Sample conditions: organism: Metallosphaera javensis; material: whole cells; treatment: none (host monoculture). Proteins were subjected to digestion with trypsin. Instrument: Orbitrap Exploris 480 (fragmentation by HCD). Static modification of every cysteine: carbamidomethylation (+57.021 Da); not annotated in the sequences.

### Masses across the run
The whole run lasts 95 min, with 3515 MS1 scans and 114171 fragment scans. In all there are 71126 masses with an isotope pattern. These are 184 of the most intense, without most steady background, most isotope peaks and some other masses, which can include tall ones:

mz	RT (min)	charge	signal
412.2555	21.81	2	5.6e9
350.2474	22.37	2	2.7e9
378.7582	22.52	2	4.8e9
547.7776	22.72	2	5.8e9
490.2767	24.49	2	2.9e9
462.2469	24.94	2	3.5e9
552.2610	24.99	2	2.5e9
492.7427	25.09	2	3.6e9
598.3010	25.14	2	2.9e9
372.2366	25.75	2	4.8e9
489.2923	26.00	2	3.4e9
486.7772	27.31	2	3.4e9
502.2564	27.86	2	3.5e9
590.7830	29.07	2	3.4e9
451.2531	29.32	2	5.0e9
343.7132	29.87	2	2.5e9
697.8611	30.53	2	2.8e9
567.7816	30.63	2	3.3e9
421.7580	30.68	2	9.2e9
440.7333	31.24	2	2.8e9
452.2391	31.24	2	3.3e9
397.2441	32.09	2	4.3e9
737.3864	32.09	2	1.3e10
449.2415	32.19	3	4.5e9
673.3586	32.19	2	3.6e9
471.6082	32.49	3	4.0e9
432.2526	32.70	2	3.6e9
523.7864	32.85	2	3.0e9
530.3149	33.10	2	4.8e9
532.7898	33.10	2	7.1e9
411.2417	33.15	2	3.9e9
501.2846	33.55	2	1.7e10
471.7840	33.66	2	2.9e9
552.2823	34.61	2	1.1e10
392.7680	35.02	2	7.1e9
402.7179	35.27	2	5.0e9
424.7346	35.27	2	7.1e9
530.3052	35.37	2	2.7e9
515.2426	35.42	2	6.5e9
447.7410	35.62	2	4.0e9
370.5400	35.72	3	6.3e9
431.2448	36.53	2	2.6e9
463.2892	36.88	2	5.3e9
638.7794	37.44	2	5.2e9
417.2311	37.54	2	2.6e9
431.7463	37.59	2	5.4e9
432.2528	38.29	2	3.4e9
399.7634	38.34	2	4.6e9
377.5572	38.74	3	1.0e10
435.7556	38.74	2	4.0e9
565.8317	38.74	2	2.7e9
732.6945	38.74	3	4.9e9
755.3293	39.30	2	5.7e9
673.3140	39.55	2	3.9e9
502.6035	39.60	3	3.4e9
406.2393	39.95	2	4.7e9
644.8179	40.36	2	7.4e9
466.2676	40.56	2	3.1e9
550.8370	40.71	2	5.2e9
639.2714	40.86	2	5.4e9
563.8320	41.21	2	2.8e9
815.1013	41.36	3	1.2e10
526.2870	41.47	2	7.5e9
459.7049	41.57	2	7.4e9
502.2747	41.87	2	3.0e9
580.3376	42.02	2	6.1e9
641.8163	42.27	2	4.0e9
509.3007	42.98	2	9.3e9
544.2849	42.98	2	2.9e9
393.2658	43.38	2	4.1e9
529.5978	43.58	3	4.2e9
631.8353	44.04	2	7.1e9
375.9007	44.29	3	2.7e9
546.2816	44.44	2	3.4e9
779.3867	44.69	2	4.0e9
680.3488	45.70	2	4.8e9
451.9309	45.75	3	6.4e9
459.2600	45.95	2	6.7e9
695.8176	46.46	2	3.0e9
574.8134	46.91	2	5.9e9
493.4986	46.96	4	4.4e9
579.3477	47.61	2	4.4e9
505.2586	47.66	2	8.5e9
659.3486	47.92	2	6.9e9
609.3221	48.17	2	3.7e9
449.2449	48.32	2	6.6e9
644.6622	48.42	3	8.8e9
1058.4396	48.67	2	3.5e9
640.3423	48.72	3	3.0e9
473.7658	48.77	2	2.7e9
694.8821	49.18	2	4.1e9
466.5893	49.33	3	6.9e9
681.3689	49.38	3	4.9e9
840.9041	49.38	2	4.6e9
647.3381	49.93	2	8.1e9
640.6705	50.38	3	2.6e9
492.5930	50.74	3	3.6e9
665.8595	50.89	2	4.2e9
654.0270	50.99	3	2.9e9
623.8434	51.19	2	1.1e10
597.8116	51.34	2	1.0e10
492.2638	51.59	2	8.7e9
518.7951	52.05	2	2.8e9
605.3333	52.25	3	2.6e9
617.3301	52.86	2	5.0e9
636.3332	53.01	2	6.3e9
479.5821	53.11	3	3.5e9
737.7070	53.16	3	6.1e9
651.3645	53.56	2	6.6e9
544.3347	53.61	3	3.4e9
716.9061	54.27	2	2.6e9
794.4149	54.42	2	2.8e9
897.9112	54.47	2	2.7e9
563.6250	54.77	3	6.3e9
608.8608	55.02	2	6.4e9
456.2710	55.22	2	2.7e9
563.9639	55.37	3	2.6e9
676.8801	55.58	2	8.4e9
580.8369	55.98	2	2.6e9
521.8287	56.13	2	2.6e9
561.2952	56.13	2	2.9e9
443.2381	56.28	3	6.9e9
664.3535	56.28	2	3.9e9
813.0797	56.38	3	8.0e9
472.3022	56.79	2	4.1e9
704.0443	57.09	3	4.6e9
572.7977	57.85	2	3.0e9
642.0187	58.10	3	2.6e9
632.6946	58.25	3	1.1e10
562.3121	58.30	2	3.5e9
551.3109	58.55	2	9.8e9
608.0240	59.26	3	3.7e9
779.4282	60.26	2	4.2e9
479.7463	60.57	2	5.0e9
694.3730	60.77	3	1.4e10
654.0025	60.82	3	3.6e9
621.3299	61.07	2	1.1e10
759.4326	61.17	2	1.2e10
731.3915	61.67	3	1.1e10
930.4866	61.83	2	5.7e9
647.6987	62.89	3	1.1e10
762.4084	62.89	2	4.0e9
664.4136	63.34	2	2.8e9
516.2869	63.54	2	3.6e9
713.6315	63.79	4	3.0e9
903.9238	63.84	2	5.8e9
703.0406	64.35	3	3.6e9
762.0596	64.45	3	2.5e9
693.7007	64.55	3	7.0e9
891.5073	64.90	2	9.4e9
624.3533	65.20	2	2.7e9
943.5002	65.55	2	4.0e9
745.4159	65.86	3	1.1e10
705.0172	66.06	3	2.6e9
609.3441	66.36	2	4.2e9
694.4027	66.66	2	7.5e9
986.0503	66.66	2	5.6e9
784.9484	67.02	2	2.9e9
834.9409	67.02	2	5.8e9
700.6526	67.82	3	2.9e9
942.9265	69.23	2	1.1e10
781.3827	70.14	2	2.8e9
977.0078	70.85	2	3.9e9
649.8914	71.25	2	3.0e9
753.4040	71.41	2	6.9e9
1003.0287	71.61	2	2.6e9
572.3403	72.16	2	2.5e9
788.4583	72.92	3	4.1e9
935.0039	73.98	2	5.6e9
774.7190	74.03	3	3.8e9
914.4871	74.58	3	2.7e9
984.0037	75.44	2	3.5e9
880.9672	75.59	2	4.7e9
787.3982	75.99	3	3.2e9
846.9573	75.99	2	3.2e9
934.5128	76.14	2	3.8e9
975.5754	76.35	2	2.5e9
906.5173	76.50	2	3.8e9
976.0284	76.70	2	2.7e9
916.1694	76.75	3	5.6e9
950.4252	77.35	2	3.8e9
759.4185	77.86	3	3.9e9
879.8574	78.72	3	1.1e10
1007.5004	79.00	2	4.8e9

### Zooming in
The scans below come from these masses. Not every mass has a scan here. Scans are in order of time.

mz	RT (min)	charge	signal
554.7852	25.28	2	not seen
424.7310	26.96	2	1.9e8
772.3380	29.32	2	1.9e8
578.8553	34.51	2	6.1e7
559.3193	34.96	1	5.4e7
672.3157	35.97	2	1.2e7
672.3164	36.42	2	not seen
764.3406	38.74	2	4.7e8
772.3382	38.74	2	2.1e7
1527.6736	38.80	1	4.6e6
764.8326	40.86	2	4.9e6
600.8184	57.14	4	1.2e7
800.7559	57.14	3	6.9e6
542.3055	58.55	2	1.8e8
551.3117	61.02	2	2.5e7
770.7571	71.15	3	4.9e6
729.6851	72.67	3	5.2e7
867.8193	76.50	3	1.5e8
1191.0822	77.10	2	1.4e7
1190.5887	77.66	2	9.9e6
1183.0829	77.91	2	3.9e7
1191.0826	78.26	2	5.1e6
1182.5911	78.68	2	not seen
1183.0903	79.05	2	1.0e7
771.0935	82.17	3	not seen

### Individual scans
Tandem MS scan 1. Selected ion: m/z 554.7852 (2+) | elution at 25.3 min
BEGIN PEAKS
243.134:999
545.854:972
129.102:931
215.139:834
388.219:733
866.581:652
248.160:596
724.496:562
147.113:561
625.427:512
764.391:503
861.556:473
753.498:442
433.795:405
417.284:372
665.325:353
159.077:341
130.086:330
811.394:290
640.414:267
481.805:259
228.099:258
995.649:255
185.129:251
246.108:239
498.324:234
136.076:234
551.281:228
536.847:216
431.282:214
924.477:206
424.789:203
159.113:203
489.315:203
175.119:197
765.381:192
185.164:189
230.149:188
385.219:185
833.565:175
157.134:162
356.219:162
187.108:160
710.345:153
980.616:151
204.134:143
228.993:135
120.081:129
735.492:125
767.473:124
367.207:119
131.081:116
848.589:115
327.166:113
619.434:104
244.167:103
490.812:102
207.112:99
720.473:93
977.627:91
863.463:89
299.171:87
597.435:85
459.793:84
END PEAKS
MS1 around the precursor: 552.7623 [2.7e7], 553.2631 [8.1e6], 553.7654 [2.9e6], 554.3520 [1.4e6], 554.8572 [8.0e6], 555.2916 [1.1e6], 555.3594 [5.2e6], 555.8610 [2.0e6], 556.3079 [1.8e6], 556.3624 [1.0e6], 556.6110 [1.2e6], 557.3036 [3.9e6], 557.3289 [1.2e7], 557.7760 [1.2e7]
Best candidate: TGSVVNYPSGK
ID confidence: 99%
Could also be: -
Fragment annotation:
129.102: y1-H2O
130.086: y1-NH3
131.081: a2
136.076: immonium Y
147.113: y1
159.077: b2
187.108: y2-NH3
204.134: y2
228.099: b3-H2O
246.108: b3
327.166: b4-H2O
388.219: y4
551.281: y5
665.325: y6
764.391: y7
863.463: y8

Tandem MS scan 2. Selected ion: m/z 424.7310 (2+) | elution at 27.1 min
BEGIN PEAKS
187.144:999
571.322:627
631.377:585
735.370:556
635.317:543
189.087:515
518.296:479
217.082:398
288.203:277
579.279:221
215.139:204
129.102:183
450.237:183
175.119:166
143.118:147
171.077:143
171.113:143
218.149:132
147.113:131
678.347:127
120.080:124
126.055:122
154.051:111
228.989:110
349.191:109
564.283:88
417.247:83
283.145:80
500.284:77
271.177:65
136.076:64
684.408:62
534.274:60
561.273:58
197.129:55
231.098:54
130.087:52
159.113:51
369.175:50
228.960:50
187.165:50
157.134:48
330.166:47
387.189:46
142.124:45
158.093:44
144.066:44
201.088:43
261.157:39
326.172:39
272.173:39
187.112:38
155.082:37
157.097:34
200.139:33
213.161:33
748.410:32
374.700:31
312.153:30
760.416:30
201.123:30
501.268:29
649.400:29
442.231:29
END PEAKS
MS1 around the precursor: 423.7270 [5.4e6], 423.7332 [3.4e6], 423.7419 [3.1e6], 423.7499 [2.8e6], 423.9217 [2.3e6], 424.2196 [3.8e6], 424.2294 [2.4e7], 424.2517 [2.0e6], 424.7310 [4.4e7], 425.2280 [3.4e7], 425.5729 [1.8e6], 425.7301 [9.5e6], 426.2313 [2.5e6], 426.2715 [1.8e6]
Best candidate: LGVETMAK
ID confidence: 99%
Could also be: -
Fragment annotation:
129.102: y1-H2O
130.087: y1-NH3
143.118: a2
147.113: y1
171.113: b2
200.139: y2-H2O
201.123: y2-NH3
218.149: y2
312.153: int(VET-H2O)
330.166: int(VET)
349.191: y3
387.189: int(GVET)
450.237: y4
561.273: y5-H2O
579.279: y5
678.347: y6
735.370: y7

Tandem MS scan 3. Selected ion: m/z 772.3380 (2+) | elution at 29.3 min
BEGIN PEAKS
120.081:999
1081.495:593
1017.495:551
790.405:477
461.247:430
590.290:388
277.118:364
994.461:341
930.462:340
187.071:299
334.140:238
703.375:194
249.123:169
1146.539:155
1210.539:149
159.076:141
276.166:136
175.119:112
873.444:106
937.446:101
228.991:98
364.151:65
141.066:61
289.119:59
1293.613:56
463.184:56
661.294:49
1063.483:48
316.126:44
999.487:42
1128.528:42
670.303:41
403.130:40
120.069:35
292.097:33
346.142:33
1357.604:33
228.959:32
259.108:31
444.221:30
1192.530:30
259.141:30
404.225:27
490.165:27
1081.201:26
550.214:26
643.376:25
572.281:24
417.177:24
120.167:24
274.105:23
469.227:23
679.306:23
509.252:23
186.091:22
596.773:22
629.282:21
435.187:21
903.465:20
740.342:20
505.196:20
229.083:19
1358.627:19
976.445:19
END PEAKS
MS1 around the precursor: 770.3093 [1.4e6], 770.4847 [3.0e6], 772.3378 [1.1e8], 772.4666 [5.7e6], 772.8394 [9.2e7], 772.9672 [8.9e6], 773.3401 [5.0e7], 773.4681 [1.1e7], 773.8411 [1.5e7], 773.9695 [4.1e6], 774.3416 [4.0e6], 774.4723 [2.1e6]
Best candidate: GEFESGM[+15.9949]SLEGQTR
ID confidence: 99%
Could also be: -
Fragment annotation:
120.081: immonium F
159.076: a2
175.119: y1
187.071: b2
249.123: int(EF-CO)
259.108: int(EF-H2O)
259.141: y2-NH3
274.105: int(ESG)
276.166: y2
277.118: int(EF)
292.097: int(SGM[+15.9949])
316.126: b3-H2O
334.140: b3
346.142: int(FES-H2O)
364.151: int(FES)
404.225: y3
435.187: a4
444.221: y4-NH3
461.247: y4
463.184: b4
469.227: y8 2+
550.214: b5
572.281: y5-H2O
590.290: y5
596.773: y11-H2O 2+
670.303: y12-H2O 2+
679.306: y12 2+
703.375: y6
740.342: p-CH4SO 2+
790.405: y7
873.444: y8-CH4SO
930.462: y9-CH4SO
937.446: y8
976.445: y9-H2O
994.461: y9
1017.495: y10-CH4SO
1063.483: y10-H2O
1081.495: y10
1146.539: y11-CH4SO
1192.530: y11-H2O
1210.539: y11
1293.613: y12-CH4SO
1357.604: y12

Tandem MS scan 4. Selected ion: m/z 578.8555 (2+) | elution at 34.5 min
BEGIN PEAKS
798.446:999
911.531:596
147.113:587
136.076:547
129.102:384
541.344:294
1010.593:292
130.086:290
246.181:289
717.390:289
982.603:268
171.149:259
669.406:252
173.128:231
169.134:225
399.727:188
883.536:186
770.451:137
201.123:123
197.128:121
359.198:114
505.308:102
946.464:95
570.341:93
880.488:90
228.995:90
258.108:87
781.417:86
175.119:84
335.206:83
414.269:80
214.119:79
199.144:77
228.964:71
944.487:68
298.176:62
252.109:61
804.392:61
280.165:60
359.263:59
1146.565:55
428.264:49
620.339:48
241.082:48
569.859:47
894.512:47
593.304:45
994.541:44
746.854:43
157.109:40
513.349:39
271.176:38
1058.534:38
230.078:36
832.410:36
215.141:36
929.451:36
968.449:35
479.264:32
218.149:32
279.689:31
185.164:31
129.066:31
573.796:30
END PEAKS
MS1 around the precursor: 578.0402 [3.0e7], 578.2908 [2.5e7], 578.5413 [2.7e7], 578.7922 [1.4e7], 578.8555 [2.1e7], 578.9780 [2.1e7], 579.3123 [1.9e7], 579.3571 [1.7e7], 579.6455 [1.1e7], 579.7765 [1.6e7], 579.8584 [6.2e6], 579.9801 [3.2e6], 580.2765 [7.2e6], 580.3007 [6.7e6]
Best candidate: RTLGIQELVK
ID confidence: 99%
Could also be: -
Fragment annotation:
129.102: y1-H2O
130.086: y1-NH3
147.113: y1
246.181: y2
258.108: int(QE)
271.176: b5 2+
335.206: b6 2+
359.263: y3
399.727: b7 2+
428.264: b4
513.349: a5
541.344: b5
569.859: p-H2O 2+
570.341: p-NH3 2+
669.406: b6
770.451: a7
781.417: b7-NH3
798.446: b7
883.536: a8
894.512: b8-NH3
911.531: b8
982.603: y9-H2O
1010.593: b9

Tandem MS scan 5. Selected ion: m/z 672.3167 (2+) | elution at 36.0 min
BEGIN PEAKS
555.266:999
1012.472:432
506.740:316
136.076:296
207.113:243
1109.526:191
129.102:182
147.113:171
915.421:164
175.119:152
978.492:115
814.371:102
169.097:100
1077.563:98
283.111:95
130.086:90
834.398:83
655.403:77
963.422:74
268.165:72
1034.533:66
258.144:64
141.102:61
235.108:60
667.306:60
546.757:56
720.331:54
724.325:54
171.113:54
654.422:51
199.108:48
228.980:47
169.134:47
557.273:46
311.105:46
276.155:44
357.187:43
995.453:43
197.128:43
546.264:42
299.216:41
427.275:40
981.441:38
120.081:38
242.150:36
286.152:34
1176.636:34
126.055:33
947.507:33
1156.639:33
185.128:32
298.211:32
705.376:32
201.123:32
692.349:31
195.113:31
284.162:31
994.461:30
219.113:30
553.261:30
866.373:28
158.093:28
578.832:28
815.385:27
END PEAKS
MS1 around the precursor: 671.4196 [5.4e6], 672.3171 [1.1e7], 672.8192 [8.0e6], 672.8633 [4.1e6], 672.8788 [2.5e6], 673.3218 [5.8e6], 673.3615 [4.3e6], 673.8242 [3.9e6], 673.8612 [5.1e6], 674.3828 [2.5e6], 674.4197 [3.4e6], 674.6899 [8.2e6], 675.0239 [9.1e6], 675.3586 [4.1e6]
Best candidate: AYPPTFNYNEK
ID confidence: 99%
Could also be: -
Fragment annotation:
120.081: immonium F
129.102: y1-H2O
130.086: y1-NH3
136.076: immonium Y
147.113: y1
171.113: int(PT-CO)
195.113: int(PP)
199.108: int(PT)
207.113: a2
235.108: b2
258.144: y2-H2O
276.155: y2
506.740: y8 2+
546.264: y9-H2O 2+
546.757: y9-NH3 2+
553.261: y4
555.266: y9 2+
557.273: int(PPTFN)
667.306: y5
720.331: int(PPTFNY)
814.371: y6
915.421: y7
994.461: y8-H2O
995.453: y8-NH3
1012.472: y8
1109.526: y9

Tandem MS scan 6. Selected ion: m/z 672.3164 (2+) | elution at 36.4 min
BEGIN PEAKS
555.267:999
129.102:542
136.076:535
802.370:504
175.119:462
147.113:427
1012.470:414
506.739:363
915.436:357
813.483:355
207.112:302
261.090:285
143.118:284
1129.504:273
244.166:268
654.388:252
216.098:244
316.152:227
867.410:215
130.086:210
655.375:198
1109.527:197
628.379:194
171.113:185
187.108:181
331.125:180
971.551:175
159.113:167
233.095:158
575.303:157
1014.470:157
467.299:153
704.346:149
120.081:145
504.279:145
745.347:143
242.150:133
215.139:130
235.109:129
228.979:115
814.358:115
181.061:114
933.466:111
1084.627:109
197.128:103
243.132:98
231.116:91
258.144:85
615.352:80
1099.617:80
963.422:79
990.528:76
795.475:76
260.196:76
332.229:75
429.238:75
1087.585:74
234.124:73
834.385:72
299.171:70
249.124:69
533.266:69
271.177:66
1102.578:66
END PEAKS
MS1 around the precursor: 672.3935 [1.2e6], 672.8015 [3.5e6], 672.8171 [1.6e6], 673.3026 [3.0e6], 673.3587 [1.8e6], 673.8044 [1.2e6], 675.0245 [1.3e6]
Same precursor as scan 5 and at about the same time. Recurring here: that scan's b2, y1, y6, y7, y8, y8 2+, y9 and y9 2+.
Best candidate: AYPPTFNYNEK
ID confidence: 99%
Could also be: -
Fragment annotation:
120.081: immonium F
129.102: y1-H2O
130.086: y1-NH3
136.076: immonium Y
147.113: y1
207.112: a2
235.109: b2
258.144: y2-H2O
506.739: y8 2+
555.267: y9 2+
814.358: y6
915.436: y7
1012.470: y8
1109.527: y9

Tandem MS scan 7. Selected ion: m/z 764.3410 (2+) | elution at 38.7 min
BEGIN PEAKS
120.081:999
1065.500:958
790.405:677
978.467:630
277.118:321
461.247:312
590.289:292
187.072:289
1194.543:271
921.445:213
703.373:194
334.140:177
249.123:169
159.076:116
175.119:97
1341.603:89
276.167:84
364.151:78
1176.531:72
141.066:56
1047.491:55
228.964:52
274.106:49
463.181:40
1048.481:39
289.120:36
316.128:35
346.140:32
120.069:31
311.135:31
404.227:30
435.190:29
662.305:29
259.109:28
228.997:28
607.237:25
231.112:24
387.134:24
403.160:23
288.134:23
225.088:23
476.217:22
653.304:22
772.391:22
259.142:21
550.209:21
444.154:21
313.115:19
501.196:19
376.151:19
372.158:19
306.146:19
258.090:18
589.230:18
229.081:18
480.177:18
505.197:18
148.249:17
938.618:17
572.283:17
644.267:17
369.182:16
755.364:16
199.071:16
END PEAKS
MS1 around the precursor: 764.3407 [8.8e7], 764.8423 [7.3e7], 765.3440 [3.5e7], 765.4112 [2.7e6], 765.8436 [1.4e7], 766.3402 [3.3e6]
Relative to scan 3, this peptide measures about 15.99 Da lighter. Recurring here: that scan's b5, y1, y2, y3, y4, y5, y6 and y7. Shifted by that mass: that scan's y8 to 921.445, y9 to 978.467, y10 to 1065.500, y11 to 1194.543, y12 to 1341.603.
Best candidate: GEFESGMSLEGQTR
ID confidence: 99%
Could also be: -
Fragment annotation:
120.081: immonium F
159.076: a2
175.119: y1
187.072: b2
249.123: int(EF-CO)
259.109: int(EF-H2O)
259.142: y2-NH3
274.106: int(ESG)
276.167: y2
277.118: int(EF)
306.146: a3
316.128: b3-H2O
334.140: b3
346.140: int(FES-H2O)
364.151: int(FES)
404.227: y3
435.190: a4
461.247: y4
463.181: b4
550.209: b5
572.283: y5-H2O
589.230: b6-H2O
590.289: y5
607.237: b6
662.305: y12-H2O 2+
703.373: y6
772.391: y7-H2O
790.405: y7
921.445: y8
978.467: y9
1047.491: y10-H2O
1048.481: y10-NH3
1065.500: y10
1176.531: y11-H2O
1194.543: y11
1341.603: y12

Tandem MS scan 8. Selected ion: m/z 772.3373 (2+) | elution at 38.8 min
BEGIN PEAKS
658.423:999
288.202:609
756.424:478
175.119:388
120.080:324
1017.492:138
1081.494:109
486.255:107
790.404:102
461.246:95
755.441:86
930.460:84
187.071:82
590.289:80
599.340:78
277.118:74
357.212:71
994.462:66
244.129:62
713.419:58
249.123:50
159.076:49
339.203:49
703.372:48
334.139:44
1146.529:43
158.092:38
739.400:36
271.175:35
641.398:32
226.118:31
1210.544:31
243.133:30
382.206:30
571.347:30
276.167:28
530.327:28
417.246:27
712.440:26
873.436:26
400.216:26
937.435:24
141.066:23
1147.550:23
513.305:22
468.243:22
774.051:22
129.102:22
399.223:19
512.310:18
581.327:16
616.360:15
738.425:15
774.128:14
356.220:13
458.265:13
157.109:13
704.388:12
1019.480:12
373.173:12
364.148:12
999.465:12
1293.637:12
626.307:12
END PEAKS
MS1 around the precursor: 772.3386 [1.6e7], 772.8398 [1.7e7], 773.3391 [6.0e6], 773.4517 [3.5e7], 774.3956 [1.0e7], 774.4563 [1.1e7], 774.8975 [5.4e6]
Same precursor as scan 3, but 9 min later. Shared peaks include scan 3's y4, y5, y6, y7, y8, y9, y10 and y11.
Best candidate: GEFESGM[+15.9949]SLEGQTR
ID confidence: 99%
Could also be: -
Fragment annotation:
120.080: immonium F
157.109: y1-H2O
158.092: y1-NH3
159.076: a2
175.119: y1
187.071: b2
276.167: y2
334.139: b3
364.148: int(FES)
461.246: y4
590.289: y5
703.372: y6
790.404: y7
873.436: y8-CH4SO
930.460: y9-CH4SO
937.435: y8
994.462: y9
1017.492: y10-CH4SO
1081.494: y10
1210.544: y11

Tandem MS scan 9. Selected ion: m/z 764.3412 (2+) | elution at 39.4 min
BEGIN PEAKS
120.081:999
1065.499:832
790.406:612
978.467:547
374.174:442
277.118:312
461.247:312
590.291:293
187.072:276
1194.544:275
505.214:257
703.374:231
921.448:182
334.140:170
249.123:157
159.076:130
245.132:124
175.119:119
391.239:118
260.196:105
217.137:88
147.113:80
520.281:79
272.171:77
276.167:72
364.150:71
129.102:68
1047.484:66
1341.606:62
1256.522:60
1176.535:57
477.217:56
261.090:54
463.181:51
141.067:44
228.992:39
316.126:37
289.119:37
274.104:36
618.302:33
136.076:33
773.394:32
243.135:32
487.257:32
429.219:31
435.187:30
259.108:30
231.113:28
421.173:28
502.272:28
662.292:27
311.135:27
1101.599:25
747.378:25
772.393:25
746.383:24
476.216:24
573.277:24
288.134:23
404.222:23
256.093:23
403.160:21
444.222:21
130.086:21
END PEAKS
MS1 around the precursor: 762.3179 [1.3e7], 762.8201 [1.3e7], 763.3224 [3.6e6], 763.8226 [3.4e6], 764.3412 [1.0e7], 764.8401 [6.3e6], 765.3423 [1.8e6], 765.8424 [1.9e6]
The same precursor as scan 7. Shared peaks include scan 7's y5, y6, y7, y8, y9, y10, y11 and y12.
Best candidate: GEFESGMSLEGQTR
ID confidence: 99%
Could also be: -
Fragment annotation:
120.081: immonium F
159.076: a2
175.119: y1
187.072: b2
243.135: int(LE)
249.123: int(EF-CO)
256.093: int(ESG-H2O)
259.108: int(EF-H2O)
274.104: int(ESG)
276.167: y2
277.118: int(EF)
316.126: b3-H2O
334.140: b3
364.150: int(FES)
404.222: y3
421.173: int(FESG)
435.187: a4
444.222: y4-NH3
461.247: y4
463.181: b4
590.291: y5
703.374: y6
772.393: y7-H2O
790.406: y7
921.448: y8
978.467: y9
1047.484: y10-H2O
1065.499: y10
1176.535: y11-H2O
1194.544: y11
1341.606: y12

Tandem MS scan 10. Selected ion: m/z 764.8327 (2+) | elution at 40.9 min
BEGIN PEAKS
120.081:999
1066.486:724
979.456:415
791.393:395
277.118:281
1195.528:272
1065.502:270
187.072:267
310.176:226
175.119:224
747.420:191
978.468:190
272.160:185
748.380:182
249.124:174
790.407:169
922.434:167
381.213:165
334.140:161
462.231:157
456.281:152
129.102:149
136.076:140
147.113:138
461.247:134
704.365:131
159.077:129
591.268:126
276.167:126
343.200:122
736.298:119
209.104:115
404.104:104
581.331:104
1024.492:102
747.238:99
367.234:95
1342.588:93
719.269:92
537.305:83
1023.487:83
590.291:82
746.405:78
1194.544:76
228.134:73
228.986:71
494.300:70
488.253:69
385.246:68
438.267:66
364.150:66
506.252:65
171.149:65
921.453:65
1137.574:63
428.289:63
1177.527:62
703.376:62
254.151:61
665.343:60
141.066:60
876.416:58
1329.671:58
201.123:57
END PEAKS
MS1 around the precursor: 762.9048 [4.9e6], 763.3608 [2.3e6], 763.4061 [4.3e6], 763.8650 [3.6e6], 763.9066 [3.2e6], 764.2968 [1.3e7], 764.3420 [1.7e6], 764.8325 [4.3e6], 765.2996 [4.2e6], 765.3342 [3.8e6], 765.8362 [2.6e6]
Relative to scan 9, this peptide measures about 0.98 Da heavier. The peaks in common include scan 9's b2, b3, y1 and y2. Shifted by that mass: scan 9's y4 to 462.231, y5 to 591.268, y6 to 704.365, y7 to 791.393, y8 to 922.434.
Best candidate: GEFESGMSLEGQ[+0.9840]TR
ID confidence: 85%
Could also be: -
Fragment annotation:
120.081: immonium F
159.077: a2
175.119: y1
187.072: b2
201.123: int(SL)
249.124: int(EF-CO)
276.167: y2
277.118: int(EF)
334.140: b3
364.150: int(FES)
462.231: y4
591.268: y5
704.365: y6
791.393: y7
922.434: y8
979.456: y9
1066.486: y10
1177.527: y11-H2O
1195.528: y11
1342.588: y12

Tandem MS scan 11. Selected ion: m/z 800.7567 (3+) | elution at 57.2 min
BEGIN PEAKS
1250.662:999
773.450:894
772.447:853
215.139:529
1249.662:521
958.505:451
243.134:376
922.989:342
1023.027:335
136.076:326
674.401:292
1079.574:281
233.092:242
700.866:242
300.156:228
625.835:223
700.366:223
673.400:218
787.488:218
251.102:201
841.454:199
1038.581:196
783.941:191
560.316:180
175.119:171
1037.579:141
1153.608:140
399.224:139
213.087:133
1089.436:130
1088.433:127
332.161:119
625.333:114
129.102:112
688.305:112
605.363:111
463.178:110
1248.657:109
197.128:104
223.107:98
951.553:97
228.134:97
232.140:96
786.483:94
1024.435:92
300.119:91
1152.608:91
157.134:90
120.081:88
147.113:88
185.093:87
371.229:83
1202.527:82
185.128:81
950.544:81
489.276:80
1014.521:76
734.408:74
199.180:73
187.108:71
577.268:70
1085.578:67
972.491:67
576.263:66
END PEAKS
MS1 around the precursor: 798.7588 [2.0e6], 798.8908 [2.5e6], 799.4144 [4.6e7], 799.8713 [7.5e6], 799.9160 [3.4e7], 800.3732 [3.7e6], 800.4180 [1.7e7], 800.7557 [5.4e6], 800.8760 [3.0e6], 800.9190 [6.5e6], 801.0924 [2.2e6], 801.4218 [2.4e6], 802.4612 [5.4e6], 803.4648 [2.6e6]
Best candidate: EILEAYDVEEHRPVLIFTAR
ID confidence: 90%
Could also be: -
Fragment annotation:
120.081: immonium F
136.076: immonium Y
175.119: y1
215.139: a2
243.134: b2
605.363: y10 2+
734.408: y12 2+
783.941: y13 2+
841.454: y14 2+
922.989: y15 2+
958.505: y16 2+
1014.521: y17-NH3 2+
1023.027: y17 2+
1079.574: y18 2+
Probable co-eluting peptide: YSVPDSYIIASGGIR (2+), giving b2 251.102, y5 489.276, y6 560.316, y7 673.400, y8 786.483, y12 1248.657

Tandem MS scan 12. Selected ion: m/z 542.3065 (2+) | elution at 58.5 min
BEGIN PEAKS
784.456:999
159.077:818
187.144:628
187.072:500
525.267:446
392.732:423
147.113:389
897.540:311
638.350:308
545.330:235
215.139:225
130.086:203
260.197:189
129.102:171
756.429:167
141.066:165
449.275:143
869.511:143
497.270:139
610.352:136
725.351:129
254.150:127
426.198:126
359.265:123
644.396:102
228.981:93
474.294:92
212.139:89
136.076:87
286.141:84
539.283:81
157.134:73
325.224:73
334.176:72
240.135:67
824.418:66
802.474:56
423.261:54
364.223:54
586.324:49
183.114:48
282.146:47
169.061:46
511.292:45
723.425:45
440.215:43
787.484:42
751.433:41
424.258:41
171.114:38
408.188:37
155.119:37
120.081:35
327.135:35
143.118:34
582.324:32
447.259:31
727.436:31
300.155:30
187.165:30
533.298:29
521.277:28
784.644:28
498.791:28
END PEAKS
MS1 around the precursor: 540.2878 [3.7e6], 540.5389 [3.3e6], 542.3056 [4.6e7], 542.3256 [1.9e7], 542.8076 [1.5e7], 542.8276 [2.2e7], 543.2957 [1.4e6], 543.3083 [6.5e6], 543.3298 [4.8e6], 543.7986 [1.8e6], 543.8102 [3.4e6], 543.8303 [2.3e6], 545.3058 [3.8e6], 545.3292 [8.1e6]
Best candidate: DALGT[-18.0106]VADVIK
ID confidence: 90%
Could also be: -
Fragment annotation:
129.102: y1-H2O
130.086: y1-NH3
141.066: int(GT[-18.0106])
143.118: int(LG-CO)
147.113: y1
155.119: int(T[-18.0106]V-CO)
159.077: a2
169.061: b2-H2O
171.114: int(LG)
183.114: int(T[-18.0106]V)
187.072: b2
240.135: int(GT[-18.0106]V)
254.150: int(LGT[-18.0106])
260.197: y2
282.146: b3-H2O
286.141: int(VAD)
300.155: b3
359.265: y3
364.223: y7 2+
392.732: y8 2+
440.215: b5
449.275: y9 2+
474.294: y4
511.292: a6
521.277: b6-H2O
533.298: p-H2O 2+
539.283: b6
545.330: y5
644.396: y6
725.351: b8
727.436: y7
784.456: y8
824.418: b9
897.540: y9

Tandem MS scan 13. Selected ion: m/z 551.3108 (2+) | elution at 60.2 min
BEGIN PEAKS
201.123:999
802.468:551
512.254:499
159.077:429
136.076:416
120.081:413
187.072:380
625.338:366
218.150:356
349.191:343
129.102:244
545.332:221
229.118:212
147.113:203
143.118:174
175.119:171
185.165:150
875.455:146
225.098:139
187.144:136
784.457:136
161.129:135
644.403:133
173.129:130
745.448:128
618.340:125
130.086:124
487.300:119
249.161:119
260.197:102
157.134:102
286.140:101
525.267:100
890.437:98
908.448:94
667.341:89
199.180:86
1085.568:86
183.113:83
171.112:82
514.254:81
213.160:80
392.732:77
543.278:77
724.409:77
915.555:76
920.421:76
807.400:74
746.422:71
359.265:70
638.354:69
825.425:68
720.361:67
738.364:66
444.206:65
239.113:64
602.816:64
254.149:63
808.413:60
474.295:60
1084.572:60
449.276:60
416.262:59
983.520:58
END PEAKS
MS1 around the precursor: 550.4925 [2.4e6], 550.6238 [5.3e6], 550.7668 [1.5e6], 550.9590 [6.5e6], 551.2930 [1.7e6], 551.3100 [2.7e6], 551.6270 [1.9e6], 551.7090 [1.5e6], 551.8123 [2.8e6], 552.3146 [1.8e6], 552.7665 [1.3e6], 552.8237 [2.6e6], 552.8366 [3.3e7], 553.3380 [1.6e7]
Relative to scan 12, the neutral mass is about 18.01 Da heavier. Recurring here: scan 12's b2, y1, y2, y3, y4, y5 and y6. Moved by the same mass: that scan's y7 to 745.448, y8 to 802.468, y9 to 915.555.
Best candidate: DALGTVADVIK
ID confidence: 99%
Could also be: -
Fragment annotation:
129.102: y1-H2O
130.086: y1-NH3
147.113: y1
159.077: a2
187.072: b2
260.197: y2
286.140: int(VAD)
359.265: y3
392.732: y8-H2O 2+
449.276: y9-H2O 2+
474.295: y4
545.332: y5
644.403: y6
745.448: y7
784.457: y8-H2O
802.468: y8
915.555: y9

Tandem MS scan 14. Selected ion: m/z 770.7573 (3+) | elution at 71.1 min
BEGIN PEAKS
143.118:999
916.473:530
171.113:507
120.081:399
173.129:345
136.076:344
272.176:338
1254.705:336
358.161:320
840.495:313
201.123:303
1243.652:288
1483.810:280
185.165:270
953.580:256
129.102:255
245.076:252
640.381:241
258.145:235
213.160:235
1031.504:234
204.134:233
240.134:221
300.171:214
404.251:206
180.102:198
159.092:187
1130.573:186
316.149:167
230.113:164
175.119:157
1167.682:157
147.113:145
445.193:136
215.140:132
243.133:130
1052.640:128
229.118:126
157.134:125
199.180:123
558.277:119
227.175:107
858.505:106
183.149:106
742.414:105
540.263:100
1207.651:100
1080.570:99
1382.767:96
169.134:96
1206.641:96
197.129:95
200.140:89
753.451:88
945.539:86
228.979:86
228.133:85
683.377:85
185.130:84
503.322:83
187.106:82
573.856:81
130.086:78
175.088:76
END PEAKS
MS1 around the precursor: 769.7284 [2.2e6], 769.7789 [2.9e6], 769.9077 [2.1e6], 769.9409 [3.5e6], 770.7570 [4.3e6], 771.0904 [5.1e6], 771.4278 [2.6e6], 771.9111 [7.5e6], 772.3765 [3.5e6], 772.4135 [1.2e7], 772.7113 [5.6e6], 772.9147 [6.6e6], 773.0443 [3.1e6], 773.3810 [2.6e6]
Best candidate: AVSLDELVTQSDVISIHVTVGK
ID confidence: 99%
Could also be: -
Fragment annotation:
129.102: y1-H2O
130.086: y1-NH3
143.118: a2
147.113: y1
171.113: b2
187.106: y2-NH3
204.134: y2
240.134: b3-H2O
258.145: b3
316.149: int(SLD)
358.161: int(LDE)
404.251: y4
445.193: int(SLDE)
503.322: y5
640.381: y6
683.377: y13-NH3 2+
742.414: y14 2+
840.495: y8
953.580: y9
1052.640: y10
1167.682: y11
1254.705: y12
1382.767: y13
1483.810: y14

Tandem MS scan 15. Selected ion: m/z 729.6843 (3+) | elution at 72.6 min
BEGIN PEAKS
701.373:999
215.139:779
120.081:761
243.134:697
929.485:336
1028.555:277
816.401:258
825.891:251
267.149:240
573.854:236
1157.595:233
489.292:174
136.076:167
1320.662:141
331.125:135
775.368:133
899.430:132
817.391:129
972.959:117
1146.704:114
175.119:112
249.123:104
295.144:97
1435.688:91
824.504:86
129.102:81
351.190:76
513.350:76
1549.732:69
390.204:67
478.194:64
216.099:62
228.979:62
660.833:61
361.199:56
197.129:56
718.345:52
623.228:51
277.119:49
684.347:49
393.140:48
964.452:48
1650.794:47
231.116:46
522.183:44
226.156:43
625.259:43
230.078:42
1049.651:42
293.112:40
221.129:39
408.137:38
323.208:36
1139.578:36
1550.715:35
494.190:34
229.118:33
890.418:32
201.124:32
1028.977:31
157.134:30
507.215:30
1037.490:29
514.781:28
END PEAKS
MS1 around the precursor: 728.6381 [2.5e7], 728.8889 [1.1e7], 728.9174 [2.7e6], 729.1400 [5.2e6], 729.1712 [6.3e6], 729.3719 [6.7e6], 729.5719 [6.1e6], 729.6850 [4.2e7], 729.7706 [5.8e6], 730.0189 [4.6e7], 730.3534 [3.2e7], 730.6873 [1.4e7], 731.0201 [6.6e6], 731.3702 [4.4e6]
Best candidate: unidentified

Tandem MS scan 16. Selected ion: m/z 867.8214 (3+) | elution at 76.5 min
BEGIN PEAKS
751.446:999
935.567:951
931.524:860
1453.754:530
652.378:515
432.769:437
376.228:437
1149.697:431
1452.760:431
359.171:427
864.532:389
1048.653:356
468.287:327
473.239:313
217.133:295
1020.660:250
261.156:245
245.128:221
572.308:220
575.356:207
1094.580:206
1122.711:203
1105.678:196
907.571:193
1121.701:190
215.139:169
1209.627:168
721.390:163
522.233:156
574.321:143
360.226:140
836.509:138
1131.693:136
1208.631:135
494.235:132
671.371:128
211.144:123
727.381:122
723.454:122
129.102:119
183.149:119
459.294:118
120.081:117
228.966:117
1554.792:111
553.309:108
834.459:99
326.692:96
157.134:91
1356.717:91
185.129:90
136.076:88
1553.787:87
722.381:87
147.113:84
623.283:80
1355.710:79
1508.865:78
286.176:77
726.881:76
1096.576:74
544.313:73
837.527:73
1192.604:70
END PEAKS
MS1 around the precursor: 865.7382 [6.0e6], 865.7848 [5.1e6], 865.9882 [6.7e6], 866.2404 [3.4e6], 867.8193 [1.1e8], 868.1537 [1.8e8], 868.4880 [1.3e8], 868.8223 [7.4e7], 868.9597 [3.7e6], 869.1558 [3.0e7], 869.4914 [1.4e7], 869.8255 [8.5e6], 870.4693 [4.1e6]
Best candidate: REPLGVVLAITPFNYPLFDVVNK
ID confidence: 99%
Could also be: -
Fragment annotation:
120.081: immonium F
129.102: y1-H2O
136.076: immonium Y
147.113: y1
157.134: int(LA-CO)
183.149: int(PL-CO)
185.129: int(LA)
211.144: int(PL)
215.139: int(IT)
217.133: int(PF-CO)
245.128: int(PF)
261.156: y2
286.176: int(AIT)
326.692: b6 2+
359.171: int(PFN)
360.226: y3
376.228: b7 2+
432.769: b8 2+
459.294: y4
468.287: b9 2+
473.239: int(PLFD)
522.233: int(PFNY)
553.309: b5
572.308: int(PLFDV)
574.321: y5
575.356: b11 2+
652.378: b6
721.390: y6
723.454: a7
726.881: y12 2+
727.381: y12 2+ 13C
751.446: b7
864.532: b8
907.571: a9
931.524: y8
935.567: b9
1020.660: a10
1048.653: b10
1094.580: y9
1121.701: a11
1122.711: a11 13C
1131.693: b11-H2O
1149.697: b11
1208.631: y10
1209.627: y10 13C
1355.710: y11
1356.717: y11 13C
1452.760: y12
1453.754: y12 13C
1553.787: y13
1554.792: y13 13C

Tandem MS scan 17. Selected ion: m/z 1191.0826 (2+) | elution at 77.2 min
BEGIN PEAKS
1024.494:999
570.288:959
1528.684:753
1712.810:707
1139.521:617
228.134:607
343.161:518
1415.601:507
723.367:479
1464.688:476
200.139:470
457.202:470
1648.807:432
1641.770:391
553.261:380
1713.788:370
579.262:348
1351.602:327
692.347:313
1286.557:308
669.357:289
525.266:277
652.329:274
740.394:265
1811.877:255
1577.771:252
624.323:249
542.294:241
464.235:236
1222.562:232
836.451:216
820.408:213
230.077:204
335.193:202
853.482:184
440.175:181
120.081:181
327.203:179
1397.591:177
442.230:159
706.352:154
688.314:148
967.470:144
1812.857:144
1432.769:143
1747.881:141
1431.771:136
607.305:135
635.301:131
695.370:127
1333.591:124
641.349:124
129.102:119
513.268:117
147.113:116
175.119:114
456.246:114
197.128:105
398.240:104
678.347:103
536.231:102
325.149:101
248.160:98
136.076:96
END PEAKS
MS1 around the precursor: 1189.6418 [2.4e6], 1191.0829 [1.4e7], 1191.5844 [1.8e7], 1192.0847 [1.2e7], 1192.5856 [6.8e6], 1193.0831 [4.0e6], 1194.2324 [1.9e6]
Best candidate: NLDNLVAIIEM[+15.9949]N[+0.9840]GFQLDESTK
ID confidence: 99%
Could also be: -
Fragment annotation:
120.081: immonium F
129.102: y1-H2O
147.113: y1
200.139: a2
228.134: b2
230.077: int(DN)
248.160: y2
325.149: b3-H2O
327.203: int(NLV)
335.193: y3
343.161: b3
398.240: int(NLVA)
440.175: b4-NH3
442.230: int(DNLV)
456.246: int(LDNL)
457.202: b4
464.235: y4
542.294: a5
553.261: b5-NH3
570.288: b5
579.262: y5
652.329: b6-NH3
669.357: b6
692.347: y6
723.367: b7-NH3
740.394: b7
820.408: y7
836.451: b8-NH3
853.482: b8
967.470: y8
1024.494: y9
1139.521: y10
1222.562: y11-CH4SO
1286.557: y11
1351.602: y12-CH4SO
1397.591: y12-H2O
1415.601: y12
1464.688: y13-CH4SO
1528.684: y13
1577.771: y14-CH4SO
1641.770: y14
1648.807: y15-CH4SO
1712.810: y15
1747.881: y16-CH4SO
1811.877: y16

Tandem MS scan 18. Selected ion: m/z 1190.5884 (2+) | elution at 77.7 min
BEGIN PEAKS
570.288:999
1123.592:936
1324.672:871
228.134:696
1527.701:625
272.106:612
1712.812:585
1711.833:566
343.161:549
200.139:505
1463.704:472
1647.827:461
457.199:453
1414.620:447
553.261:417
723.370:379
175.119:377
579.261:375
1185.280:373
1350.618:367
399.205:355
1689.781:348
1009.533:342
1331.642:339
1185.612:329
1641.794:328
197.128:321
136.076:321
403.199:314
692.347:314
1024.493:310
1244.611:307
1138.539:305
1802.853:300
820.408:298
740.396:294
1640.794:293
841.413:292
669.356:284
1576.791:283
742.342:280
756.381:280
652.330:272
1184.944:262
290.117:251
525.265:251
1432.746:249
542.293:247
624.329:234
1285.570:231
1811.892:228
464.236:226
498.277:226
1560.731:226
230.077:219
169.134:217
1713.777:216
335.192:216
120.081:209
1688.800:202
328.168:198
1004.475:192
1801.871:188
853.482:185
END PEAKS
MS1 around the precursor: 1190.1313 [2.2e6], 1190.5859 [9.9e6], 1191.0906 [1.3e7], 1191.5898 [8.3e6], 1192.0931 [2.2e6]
Relative to scan 17, this peptide measures about 0.99 Da lighter. Recurring here: that scan's b7, b8, y3, y4, y5, y6, y7 and y9. Moved by the same mass: scan 17's y10 to 1138.539, y11 to 1285.570, y12 to 1414.620, y13 to 1527.701, y14 to 1640.794.
Best candidate: NLDNLVAIIEM[+15.9949]NGFQLDESTK
ID confidence: 99%
Could also be: -
Fragment annotation:
120.081: immonium F
200.139: a2
228.134: b2
230.077: int(DN)
335.192: y3
343.161: b3
457.199: b4
464.236: y4
542.293: a5
553.261: b5-NH3
570.288: b5
579.261: y5
652.330: b6-NH3
669.356: b6
692.347: y6
723.370: b7-NH3
740.396: b7
820.408: y7
853.482: b8
1024.493: y9
1138.539: y10
1285.570: y11
1350.618: y12-CH4SO
1414.620: y12
1463.704: y13-CH4SO
1527.701: y13
1576.791: y14-CH4SO
1640.794: y14
1641.794: y14 13C
1647.827: y15-CH4SO
1711.833: y15
Probable co-eluting peptide: ASMLYVPVMAVDEVYVIENNSPLYDEMLAHR (3+), giving y1 175.119, b3 290.117, b4 403.199, y6 756.381, y10 1244.611, y11 1331.642

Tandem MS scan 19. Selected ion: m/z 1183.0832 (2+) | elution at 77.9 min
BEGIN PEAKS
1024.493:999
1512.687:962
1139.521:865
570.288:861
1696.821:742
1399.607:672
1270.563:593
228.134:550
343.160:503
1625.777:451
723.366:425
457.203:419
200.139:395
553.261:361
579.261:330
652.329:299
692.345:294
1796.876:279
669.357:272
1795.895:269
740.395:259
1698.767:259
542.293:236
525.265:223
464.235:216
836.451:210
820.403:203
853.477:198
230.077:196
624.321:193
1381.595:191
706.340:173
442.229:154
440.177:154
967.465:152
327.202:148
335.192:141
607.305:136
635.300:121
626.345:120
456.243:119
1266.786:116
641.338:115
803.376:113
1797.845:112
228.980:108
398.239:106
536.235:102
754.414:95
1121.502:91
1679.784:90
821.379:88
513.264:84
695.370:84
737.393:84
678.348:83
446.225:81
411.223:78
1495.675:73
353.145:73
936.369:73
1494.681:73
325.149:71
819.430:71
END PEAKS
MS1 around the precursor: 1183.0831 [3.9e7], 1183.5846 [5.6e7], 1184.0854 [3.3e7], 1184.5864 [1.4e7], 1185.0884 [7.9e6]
Compared with scan 17, this peptide measures about 16.00 Da lighter. The peaks in common include scan 17's y3, y4, y5, y6, y7, y8, y9 and y10. Moved by the same mass: scan 17's y11 to 1270.563, y12 to 1399.607, y13 to 1512.687, y14 to 1625.777, y15 to 1696.821.
Best candidate: NLDNLVAIIEMN[+0.9840]GFQLDESTK
ID confidence: 99%
Could also be: -
Fragment annotation:
200.139: a2
228.134: b2
230.077: int(DN)
325.149: b3-H2O
327.202: int(NLV)
335.192: y3
343.160: b3
398.239: int(NLVA)
440.177: b4-NH3
442.229: int(DNLV)
446.225: y4-H2O
456.243: int(LDNL)
457.203: b4
464.235: y4
542.293: a5
553.261: b5-NH3
570.288: b5
579.261: y5
652.329: b6-NH3
669.357: b6
692.345: y6
723.366: b7-NH3
740.395: b7
803.376: y7-NH3
820.403: y7
836.451: b8-NH3
853.477: b8
967.465: y8
1024.493: y9
1121.502: y10-H2O
1139.521: y10
1270.563: y11
1381.595: y12-H2O
1399.607: y12
1494.681: y13-H2O
1495.675: y13-H2O 13C
1512.687: y13
1625.777: y14
1679.784: y15-NH3
1696.821: y15

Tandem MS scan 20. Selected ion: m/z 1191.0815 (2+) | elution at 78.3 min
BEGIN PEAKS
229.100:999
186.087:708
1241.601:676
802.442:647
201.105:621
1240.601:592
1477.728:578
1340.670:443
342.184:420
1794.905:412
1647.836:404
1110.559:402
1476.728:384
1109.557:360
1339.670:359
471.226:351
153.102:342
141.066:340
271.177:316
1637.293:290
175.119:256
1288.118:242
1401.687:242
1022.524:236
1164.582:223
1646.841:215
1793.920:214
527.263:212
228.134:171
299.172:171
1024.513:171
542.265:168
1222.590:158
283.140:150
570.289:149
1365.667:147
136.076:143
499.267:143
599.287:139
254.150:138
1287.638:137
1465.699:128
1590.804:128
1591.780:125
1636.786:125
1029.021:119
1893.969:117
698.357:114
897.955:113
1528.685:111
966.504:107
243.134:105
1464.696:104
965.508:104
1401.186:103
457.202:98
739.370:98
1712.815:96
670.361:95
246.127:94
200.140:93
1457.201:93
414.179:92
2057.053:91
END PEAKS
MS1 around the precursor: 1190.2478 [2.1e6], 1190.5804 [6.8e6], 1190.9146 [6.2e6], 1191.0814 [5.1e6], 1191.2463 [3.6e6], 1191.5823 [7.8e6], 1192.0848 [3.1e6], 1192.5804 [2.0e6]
Best candidate: no confident match

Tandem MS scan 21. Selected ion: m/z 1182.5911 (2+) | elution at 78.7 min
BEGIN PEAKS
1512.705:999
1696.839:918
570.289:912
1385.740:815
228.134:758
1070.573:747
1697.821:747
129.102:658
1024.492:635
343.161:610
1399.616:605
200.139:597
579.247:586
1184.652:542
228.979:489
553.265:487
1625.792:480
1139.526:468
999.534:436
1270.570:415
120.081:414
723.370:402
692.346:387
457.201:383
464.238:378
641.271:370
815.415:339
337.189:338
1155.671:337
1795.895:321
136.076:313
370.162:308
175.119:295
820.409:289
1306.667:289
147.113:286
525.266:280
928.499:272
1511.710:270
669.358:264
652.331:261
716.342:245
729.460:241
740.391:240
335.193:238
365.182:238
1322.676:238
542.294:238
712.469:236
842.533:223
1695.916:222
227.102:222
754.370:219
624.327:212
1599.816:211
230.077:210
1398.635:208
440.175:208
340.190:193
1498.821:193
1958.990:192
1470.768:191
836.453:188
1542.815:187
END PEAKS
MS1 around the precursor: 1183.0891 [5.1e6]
Relative to scan 19, this peptide measures about 0.98 Da lighter. Recurring here: that scan's b5, b6, b7, y3, y4, y6, y7 and y9. Moved by the same mass: that scan's y12 to 1398.635, y13 to 1511.710.
Best candidate: NLDNLVAIIEMNGFQLDESTK
ID confidence: 99%
Could also be: -
Fragment annotation:
120.081: immonium F
129.102: y1-H2O
147.113: y1
200.139: a2
228.134: b2
335.193: y3
343.161: b3
440.175: b4-NH3
457.201: b4
464.238: y4
542.294: a5
553.265: b5-NH3
570.289: b5
652.331: b6-NH3
669.358: b6
692.346: y6
723.370: b7-NH3
740.391: b7
820.409: y7
836.453: b8-NH3
1024.492: y9
1322.676: b12-H2O
1398.635: y12
1511.710: y13

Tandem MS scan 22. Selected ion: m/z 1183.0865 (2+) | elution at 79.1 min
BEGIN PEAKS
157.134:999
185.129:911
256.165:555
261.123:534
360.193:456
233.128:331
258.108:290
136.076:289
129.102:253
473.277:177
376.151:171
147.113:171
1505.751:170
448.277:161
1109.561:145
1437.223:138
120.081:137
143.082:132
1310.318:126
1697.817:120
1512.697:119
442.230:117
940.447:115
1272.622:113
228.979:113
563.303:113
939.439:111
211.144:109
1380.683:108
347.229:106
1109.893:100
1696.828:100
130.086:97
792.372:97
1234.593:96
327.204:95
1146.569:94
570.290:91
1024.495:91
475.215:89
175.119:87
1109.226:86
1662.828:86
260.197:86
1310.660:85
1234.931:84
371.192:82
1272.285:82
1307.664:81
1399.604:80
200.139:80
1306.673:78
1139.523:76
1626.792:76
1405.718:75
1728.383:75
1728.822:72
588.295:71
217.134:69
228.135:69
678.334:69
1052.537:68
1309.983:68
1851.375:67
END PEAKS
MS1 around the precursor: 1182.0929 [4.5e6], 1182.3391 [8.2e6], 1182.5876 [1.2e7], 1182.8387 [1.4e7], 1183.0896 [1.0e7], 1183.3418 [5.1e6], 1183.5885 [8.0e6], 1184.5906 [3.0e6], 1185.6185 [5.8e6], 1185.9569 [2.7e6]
Same precursor as scan 19. Recurring here: that scan's b2, b5, y9, y10, y12 and y13.
Best candidate: NLDNLVAIIEMN[+0.9840]GFQLDESTK
ID confidence: 70%
Could also be: -
Fragment annotation:
120.081: immonium F
129.102: y1-H2O
130.086: y1-NH3
147.113: y1
200.139: a2
228.135: b2
570.290: b5
1024.495: y9
1139.523: y10
1380.683: b13-H2O
1399.604: y12
1512.697: y13

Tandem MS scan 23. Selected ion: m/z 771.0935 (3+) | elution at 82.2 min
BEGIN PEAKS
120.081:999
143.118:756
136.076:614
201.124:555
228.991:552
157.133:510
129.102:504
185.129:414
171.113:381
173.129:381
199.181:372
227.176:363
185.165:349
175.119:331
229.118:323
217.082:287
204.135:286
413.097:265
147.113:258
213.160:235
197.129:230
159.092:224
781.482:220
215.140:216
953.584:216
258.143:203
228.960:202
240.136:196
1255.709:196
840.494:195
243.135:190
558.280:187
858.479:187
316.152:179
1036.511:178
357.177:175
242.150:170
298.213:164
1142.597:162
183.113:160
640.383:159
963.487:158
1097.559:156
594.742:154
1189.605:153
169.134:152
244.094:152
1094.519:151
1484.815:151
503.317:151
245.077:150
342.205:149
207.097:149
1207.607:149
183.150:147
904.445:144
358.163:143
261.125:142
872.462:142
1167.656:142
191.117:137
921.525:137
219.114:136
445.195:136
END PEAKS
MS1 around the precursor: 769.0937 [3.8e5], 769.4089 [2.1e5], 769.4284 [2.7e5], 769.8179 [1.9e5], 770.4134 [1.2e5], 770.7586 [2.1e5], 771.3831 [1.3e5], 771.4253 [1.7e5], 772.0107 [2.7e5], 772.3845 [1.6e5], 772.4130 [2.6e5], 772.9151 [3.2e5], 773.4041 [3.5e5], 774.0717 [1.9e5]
Best candidate: AVSLDELVTQSDVISIHVTVGK with an M+1 precursor
ID confidence: 90%
Could also be: -
Fragment annotation:
129.102: y1-H2O
143.118: a2
147.113: y1
171.113: b2
204.135: y2
240.136: b3-H2O
258.143: b3
503.317: y5
640.383: y6
840.494: y8
953.584: y9
1167.656: y11

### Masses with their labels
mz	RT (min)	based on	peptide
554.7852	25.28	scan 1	TGSVVNYPSGK
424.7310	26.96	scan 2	LGVETMAK
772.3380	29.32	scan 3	GEFESGM[+15.9949]SLEGQTR
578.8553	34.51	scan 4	RTLGIQELVK
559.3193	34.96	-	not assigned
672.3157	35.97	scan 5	AYPPTFNYNEK
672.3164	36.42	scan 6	AYPPTFNYNEK
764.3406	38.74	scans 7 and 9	GEFESGMSLEGQTR
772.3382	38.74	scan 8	GEFESGM[+15.9949]SLEGQTR
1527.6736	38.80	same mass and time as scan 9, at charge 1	GEFESGMSLEGQTR
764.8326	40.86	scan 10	GEFESGMSLEGQ[+0.9840]TR
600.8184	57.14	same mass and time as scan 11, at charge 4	EILEAYDVEEHRPVLIFTAR
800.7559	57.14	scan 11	EILEAYDVEEHRPVLIFTAR
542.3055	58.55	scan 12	DALGT[-18.0106]VADVIK
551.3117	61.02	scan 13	DALGTVADVIK
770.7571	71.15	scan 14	AVSLDELVTQSDVISIHVTVGK
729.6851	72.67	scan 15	not assigned
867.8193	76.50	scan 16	REPLGVVLAITPFNYPLFDVVNK
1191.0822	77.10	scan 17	NLDNLVAIIEM[+15.9949]N[+0.9840]GFQLDESTK
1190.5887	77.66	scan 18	NLDNLVAIIEM[+15.9949]NGFQLDESTK
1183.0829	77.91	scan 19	NLDNLVAIIEMN[+0.9840]GFQLDESTK
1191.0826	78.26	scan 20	not assigned
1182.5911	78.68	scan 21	NLDNLVAIIEMNGFQLDESTK
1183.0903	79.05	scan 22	NLDNLVAIIEMN[+0.9840]GFQLDESTK (uncertain)
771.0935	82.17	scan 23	AVSLDELVTQSDVISIHVTVGK with an M+1 precursor